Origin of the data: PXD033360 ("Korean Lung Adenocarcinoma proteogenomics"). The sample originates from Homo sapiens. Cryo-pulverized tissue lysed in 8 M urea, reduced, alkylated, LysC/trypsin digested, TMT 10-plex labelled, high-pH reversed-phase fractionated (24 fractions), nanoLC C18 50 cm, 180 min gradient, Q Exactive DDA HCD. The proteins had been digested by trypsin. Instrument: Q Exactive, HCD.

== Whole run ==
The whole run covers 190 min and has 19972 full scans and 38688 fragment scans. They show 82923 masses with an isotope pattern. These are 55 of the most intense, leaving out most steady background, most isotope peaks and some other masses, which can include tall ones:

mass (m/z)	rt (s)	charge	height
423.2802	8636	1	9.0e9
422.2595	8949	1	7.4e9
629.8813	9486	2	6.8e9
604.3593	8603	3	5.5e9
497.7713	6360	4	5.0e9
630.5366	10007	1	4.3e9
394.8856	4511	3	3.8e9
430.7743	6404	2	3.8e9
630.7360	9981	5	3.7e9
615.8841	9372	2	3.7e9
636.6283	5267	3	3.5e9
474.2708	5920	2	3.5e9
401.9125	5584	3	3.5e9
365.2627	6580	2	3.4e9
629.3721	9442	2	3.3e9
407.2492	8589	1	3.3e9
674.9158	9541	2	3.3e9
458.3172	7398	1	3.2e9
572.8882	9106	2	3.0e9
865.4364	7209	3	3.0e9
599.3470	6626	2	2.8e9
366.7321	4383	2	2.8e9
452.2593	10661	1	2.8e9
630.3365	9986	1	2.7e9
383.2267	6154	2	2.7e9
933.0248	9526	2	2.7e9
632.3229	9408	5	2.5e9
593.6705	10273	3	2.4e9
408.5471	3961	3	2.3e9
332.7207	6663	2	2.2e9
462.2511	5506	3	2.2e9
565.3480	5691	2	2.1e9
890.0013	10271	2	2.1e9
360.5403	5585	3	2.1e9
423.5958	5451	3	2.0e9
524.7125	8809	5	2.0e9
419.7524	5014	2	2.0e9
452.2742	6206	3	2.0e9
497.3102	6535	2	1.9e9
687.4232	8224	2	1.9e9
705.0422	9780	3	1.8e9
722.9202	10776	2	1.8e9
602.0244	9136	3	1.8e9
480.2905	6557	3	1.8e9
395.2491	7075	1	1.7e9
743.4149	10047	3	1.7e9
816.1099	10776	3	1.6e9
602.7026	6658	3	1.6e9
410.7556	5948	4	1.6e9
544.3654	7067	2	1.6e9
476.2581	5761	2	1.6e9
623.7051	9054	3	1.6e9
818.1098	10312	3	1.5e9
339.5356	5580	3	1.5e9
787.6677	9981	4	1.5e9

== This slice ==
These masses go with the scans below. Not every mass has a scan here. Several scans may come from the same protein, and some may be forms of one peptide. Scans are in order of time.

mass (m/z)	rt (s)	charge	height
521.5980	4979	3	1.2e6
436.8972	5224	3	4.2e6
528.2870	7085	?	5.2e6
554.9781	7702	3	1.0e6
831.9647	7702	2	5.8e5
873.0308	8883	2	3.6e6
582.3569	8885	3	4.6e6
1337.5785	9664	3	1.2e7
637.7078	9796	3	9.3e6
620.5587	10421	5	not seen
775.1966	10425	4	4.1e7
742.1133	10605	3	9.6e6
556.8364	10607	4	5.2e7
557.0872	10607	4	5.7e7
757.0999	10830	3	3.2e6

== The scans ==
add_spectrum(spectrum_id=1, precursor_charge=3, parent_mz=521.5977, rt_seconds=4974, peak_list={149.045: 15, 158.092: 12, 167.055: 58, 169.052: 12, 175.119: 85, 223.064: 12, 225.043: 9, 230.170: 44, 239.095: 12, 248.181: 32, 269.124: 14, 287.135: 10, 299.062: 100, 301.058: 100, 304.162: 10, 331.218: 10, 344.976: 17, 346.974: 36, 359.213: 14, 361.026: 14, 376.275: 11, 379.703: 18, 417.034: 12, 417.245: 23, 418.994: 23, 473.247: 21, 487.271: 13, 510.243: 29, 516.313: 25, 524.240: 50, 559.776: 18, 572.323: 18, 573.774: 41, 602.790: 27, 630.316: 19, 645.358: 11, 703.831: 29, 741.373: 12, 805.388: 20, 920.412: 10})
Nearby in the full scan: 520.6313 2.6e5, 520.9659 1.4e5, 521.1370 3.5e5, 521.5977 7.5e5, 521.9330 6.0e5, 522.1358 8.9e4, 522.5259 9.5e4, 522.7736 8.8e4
What each peak is: y1-17 158.09; y1 175.12; cleaved tag 230.17; y2-17 287.14; y2 304.16; a1 331.22; b1 359.21; b4^2 379.70; y3 417.25; b2 487.27; y4 516.31; b6^2 524.24; b7^2 573.77; y9^2 602.79; b8^2 630.32; y5 645.36; b4-17 741.37; y6 805.39; y7 920.41
Suggested sequence: (tmt)-EQRDC(cam)EVIER [0.99]
Protein: Dynamin-1-like protein (DNM1L, O00429)

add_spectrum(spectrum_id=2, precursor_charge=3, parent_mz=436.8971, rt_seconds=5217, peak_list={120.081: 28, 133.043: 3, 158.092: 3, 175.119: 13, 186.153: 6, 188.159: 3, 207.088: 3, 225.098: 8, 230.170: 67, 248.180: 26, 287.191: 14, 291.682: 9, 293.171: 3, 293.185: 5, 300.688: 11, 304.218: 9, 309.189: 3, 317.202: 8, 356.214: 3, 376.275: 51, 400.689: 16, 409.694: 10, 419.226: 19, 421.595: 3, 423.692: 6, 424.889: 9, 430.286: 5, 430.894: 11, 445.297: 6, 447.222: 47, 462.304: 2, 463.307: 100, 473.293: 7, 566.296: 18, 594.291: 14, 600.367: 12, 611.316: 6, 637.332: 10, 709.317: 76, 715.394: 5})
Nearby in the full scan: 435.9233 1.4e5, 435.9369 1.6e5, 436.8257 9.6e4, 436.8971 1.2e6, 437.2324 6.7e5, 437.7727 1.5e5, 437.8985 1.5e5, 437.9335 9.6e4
What each peak is: immonium F 120.08; immonium C(cam) 133.04; internal HS-18 207.09; internal HS 225.10; cleaved tag 230.17; b1 287.19; y3-18^2 291.68; y3^2 300.69; y1 376.28; a2 419.23; b5^2 423.69; precursor-18^3 430.89; y2-18 445.30; b2 447.22; y2 463.31; a3 566.30; b3 594.29; y3 600.37; b4 709.32; y4 715.39
Suggested sequence: (tmt)-GC(cam)FDHSK(tmt) [0.99]
Protein: Surfeit locus protein 1 (SURF1, Q15526)

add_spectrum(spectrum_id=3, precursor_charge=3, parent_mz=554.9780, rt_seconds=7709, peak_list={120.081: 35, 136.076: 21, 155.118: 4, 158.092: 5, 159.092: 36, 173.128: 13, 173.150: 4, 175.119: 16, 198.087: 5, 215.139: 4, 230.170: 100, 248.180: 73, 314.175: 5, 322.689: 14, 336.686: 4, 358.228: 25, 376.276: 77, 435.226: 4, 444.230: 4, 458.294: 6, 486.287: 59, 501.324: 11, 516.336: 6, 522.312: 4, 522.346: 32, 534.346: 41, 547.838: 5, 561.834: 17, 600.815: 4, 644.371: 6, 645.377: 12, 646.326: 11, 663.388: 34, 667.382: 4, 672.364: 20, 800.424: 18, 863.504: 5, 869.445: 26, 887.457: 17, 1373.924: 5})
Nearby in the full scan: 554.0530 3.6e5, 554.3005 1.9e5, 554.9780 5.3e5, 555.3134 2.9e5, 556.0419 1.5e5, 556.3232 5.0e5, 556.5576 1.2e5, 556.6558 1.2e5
What each peak is: immonium W 159.09; cleaved tag 230.17; b1 358.23; y1 376.28; a2 458.29; b2 486.29; y3-18 516.34; y3 534.35; a3 644.37; y4-18 645.38; y4 663.39; b3 672.36; b4 800.42; y6 863.50; b5-18 869.45; b5 887.46
Suggested sequence: (tmt)-QQWQSIEGTK(tmt) [0.99]
Protein: Paired immunoglobulin-like type 2 receptor alpha (PILRA, Q9UKJ1)

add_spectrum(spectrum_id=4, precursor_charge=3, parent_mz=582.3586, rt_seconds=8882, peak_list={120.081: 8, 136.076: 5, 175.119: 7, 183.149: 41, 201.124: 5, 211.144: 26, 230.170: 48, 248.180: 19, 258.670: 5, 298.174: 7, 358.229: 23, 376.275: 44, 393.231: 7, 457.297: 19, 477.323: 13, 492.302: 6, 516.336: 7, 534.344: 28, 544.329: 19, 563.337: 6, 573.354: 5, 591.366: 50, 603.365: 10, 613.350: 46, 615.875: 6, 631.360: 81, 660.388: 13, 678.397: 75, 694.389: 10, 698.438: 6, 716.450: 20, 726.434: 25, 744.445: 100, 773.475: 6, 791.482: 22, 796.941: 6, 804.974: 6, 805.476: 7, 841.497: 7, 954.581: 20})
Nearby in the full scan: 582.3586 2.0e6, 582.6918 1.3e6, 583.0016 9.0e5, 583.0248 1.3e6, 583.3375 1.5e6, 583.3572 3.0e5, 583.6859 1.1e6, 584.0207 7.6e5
What each peak is: internal IP-28 183.15; internal SI 201.12; internal IP 211.14; cleaved tag 230.17; y3-18^2 258.67; internal SIP 298.17; b1 358.23; y1 376.28; b2 457.30; y2 477.32; a3 516.34; y3 534.34; b3 544.33; y4-18 573.35; y4 591.37; a4 603.37; b4-18 613.35; b4 631.36; y5-18 660.39; y5 678.40; a5 716.45; b5-18 726.43; b5 744.45; y6-18 773.48; y6 791.48; b6 841.50; b7 954.58
Suggested sequence: (tmt)-QVSSIPIISGGTK(tmt) [0.99]
Protein: Intermembrane lipid transfer protein VPS13C (VPS13C, Q709C8)

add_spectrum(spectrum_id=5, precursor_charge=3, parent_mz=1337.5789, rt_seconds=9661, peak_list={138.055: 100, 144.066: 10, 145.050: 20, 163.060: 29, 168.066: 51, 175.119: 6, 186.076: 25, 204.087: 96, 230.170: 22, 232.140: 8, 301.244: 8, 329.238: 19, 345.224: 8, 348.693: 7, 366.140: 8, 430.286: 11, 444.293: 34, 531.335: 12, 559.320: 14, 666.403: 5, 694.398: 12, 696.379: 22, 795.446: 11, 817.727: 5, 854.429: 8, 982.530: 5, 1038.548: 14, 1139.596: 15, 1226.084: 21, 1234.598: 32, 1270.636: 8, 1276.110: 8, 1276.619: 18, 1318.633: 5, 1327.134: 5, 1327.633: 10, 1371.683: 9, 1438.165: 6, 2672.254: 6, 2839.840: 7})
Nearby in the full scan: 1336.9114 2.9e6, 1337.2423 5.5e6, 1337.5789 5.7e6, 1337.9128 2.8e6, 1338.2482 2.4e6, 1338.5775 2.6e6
What each peak is: no ion series assigned
Suggested sequence: unknown

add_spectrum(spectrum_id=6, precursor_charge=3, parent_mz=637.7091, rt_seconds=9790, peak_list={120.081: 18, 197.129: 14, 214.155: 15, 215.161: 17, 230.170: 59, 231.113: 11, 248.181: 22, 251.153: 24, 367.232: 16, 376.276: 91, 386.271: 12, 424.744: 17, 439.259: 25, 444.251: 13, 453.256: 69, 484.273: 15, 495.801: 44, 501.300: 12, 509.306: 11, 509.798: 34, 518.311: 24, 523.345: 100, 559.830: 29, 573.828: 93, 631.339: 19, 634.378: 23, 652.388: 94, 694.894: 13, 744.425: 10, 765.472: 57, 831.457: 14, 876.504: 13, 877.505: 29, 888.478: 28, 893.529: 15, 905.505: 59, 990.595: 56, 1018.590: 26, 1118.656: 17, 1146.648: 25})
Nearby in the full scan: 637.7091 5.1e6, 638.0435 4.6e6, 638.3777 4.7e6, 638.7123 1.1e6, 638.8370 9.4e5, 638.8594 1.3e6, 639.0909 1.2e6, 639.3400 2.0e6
What each peak is: immonium F 120.08; cleaved tag 230.17; b2^2 251.15; y1 376.28; b1 386.27; b5^2 424.74; b6-18^2 444.25; b6^2 453.26; b2-17 484.27; b2 501.30; b7^2 509.80; y2 523.35; b8^2 573.83; b3-17 631.34; y3-18 634.38; y3 652.39; b10^2 694.89; b4-17 744.43; y4 765.47; b5-17 831.46; y5-17 876.50; a6 877.51; b6-17 888.48; y5 893.53; b6 905.51; a7 990.60; b7 1018.59; a8 1118.66; b8 1146.65
Suggested sequence: (tmt)-RDFLSGIQIEFK(tmt) [0.99]
Protein: Intermembrane lipid transfer protein VPS13C (VPS13C, Q709C8)

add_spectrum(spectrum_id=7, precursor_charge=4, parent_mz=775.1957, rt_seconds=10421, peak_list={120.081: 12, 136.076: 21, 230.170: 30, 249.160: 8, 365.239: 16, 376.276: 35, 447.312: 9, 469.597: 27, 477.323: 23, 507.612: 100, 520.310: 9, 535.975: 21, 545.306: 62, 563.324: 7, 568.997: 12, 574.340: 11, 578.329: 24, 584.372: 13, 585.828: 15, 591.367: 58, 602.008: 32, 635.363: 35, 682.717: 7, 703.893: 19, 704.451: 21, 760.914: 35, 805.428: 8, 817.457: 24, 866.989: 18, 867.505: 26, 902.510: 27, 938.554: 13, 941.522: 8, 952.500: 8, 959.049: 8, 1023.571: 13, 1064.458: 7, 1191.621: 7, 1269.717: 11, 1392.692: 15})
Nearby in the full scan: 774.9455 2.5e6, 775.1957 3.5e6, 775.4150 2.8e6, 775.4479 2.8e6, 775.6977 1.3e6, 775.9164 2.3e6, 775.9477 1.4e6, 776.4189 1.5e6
What each peak is: immonium Y 136.08; cleaved tag 230.17; y1 376.28; b10^3 469.60; y2 477.32; b11^3 507.61; b7^2 520.31; b12^3 545.31; y3-17 574.34; b13^3 578.33; b8^2 585.83; y3 591.37; b14^3 602.01; b9^2 635.36; b16^3 682.72; b10^2 703.89; y4 704.45; b11^2 760.91; b12^2 817.46; b13^2 866.99; b14^2 902.51; y6 938.55; b15^2 959.05; b16^2 1023.57; b9 1269.72
Suggested sequence: (tmt)-RLPVTNEMVHNLVAIELAYINTK(tmt) picked at isotope +1 [0.99]
Protein: Dynamin-1-like protein (DNM1L, O00429)

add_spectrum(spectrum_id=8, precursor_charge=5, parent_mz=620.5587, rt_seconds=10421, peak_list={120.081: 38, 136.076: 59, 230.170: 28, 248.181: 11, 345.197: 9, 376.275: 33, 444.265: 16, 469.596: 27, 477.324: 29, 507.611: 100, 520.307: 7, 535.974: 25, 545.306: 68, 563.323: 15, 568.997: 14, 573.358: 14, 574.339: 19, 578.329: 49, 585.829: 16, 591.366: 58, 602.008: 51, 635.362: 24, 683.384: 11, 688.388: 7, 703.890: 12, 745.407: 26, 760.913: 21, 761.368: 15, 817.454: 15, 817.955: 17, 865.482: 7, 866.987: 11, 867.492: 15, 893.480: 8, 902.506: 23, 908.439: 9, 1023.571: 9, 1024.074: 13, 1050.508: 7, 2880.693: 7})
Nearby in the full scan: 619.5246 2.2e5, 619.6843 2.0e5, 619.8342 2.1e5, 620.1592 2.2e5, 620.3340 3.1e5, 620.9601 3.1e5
What each peak is: immonium Y 136.08; cleaved tag 230.17; y1 376.28; b10^3 469.60; y2 477.32; b11^3 507.61; b7^2 520.31; b12^3 545.31; y3-18 573.36; y3-17 574.34; b13^3 578.33; b8^2 585.83; y3 591.37; b14^3 602.01; b9^2 635.36; b10^2 703.89; b11^2 760.91; b12^2 817.45; b12^2 13C 817.96; b13^2 866.99; b13^2 13C 867.49; b14^2 902.51; b16^2 1023.57; b16^2 13C 1024.07
Suggested sequence: (tmt)-RLPVTNEMVHNLVAIELAYINTK(tmt) picked at isotope +2 [0.99]
Protein: Dynamin-1-like protein (DNM1L, O00429)

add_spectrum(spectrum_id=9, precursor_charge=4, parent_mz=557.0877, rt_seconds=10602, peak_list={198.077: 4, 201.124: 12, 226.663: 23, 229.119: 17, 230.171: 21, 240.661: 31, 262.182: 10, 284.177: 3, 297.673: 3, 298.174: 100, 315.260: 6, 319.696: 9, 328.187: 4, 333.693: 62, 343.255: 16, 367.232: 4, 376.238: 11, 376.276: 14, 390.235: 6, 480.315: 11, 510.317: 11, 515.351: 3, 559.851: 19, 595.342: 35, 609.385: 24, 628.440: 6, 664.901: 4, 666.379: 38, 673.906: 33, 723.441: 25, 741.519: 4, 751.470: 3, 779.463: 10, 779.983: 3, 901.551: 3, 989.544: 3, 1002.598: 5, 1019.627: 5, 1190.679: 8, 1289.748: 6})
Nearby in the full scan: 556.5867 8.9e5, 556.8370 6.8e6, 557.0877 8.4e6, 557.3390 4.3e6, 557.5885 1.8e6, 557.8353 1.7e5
What each peak is: internal VT 201.12; internal VE 229.12; cleaved tag 230.17; b2^2 240.66; b3^2 298.17; a1 315.26; internal VEV 328.19; b4^2 333.69; b1 343.26; y1 376.28; b5^2 390.24; b2 480.32; y6^2 510.32; y2-17 515.35; y7^2 559.85; b3 595.34; y8^2 609.39; y3-17 628.44; y9-18^2 664.90; b4 666.38; y9^2 673.91; y10^2 723.44; y4-17 741.52; a5 751.47; b5 779.46; y11^2 779.98; y5-17 901.55; y6-17 1002.60; y6 1019.63
Suggested sequence: (tmt)-LHDAIVEVVTC(cam)LLRK(tmt) picked at isotope +1 [0.99]
Protein: Dynamin-1-like protein (DNM1L, O00429)

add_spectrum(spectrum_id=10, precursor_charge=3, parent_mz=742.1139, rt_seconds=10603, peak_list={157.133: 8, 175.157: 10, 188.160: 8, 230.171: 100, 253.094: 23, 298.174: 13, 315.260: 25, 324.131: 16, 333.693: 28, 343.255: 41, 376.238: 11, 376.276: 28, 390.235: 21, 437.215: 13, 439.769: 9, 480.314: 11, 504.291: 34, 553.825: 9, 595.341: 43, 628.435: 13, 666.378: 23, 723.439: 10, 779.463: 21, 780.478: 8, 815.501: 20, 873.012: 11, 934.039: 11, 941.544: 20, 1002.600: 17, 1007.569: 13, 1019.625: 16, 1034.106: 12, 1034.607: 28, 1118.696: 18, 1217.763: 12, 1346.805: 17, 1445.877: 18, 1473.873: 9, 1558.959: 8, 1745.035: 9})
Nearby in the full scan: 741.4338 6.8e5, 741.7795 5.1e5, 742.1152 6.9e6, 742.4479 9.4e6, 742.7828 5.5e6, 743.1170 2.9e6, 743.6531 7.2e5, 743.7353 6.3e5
What each peak is: cleaved tag 230.17; internal HD 253.09; b3^2 298.17; a1 315.26; internal HDA 324.13; b4^2 333.69; b1 343.26; y1 376.28; b5^2 390.24; internal HDAI 437.22; b6^2 439.77; b2 480.31; b7^2 504.29; b8^2 553.83; b3 595.34; y3-17 628.44; b4 666.38; y10^2 723.44; b5 779.46; y12^2 815.50; y13^2 873.01; y14^2 941.54; y6-17 1002.60; b7 1007.57; y6 1019.63; y7 1118.70; y8 1217.76; y9 1346.81; y10 1445.88; y11 1558.96; y13 1745.04
Suggested sequence: (tmt)-LHDAIVEVVTC(cam)LLRK(tmt) [0.99]
Protein: Dynamin-1-like protein (DNM1L, O00429)

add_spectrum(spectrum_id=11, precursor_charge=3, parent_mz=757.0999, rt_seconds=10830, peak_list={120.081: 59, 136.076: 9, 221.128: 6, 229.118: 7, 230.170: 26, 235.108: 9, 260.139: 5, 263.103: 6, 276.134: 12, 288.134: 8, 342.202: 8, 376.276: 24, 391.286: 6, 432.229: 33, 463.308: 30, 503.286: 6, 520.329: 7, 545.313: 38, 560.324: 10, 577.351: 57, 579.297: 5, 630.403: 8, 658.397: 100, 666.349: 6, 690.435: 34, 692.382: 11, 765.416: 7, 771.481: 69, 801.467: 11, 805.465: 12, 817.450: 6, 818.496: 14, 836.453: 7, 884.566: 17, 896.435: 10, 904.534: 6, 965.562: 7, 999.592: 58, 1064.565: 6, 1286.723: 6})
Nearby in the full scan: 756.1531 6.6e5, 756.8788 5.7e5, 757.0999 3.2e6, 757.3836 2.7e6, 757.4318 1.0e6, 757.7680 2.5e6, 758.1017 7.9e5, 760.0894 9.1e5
What each peak is: immonium F 120.08; internal DL 229.12; cleaved tag 230.17; internal DF-28 235.11; internal DF 263.10; internal FQ 276.13; internal DLL 342.20; y1 376.28; b2 432.23; y2 463.31; b3 545.31; y3-17 560.32; y3 577.35; a4 630.40; b4 658.40; y4 690.44; b5 771.48; y5-17 801.47; y5 818.50; b6 884.57; y6 965.56; b7 999.59; b10-18 1286.72
Suggested sequence: (tmt)-SDLLILDFGTFQLNSK(tmt) [0.99]
Protein: Intermembrane lipid transfer protein VPS13C (VPS13C, Q709C8)

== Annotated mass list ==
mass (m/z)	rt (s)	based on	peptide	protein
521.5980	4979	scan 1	(tmt)-EQRDC(cam)EVIER	DNM1L
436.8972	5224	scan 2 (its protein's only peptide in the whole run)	(tmt)-GC(cam)FDHSK(tmt)	SURF1 (rests on one peptide)
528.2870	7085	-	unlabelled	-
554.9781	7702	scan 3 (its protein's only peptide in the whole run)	(tmt)-QQWQSIEGTK(tmt)	PILRA (rests on one peptide)
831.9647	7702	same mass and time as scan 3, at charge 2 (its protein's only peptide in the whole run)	(tmt)-QQWQSIEGTK(tmt)	PILRA (rests on one peptide)
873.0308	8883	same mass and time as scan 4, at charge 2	(tmt)-QVSSIPIISGGTK(tmt)	VPS13C
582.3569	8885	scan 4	(tmt)-QVSSIPIISGGTK(tmt)	VPS13C
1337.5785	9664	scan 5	unlabelled	-
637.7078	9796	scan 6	(tmt)-RDFLSGIQIEFK(tmt)	VPS13C
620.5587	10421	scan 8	(tmt)-RLPVTNEMVHNLVAIELAYINTK(tmt) picked at isotope +2	DNM1L
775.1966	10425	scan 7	(tmt)-RLPVTNEMVHNLVAIELAYINTK(tmt) picked at isotope +1	DNM1L
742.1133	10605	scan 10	(tmt)-LHDAIVEVVTC(cam)LLRK(tmt)	DNM1L
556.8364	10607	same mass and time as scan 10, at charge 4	(tmt)-LHDAIVEVVTC(cam)LLRK(tmt)	DNM1L
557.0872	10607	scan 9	(tmt)-LHDAIVEVVTC(cam)LLRK(tmt) picked at isotope +1	DNM1L
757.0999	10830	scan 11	(tmt)-SDLLILDFGTFQLNSK(tmt)	VPS13C

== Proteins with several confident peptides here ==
- Scans 1, 7, 8, 9 and 10: 3 peptides of Dynamin-1-like protein (DNM1L, O00429). These scans cover residues 460-497 and 640-649 of its 736 residues.
- Scans 4, 6 and 11: 3 peptides of Intermembrane lipid transfer protein VPS13C (VPS13C, Q709C8). These scans cover residues 711-726, 846-858 and 3181-3192 of its 3753 residues.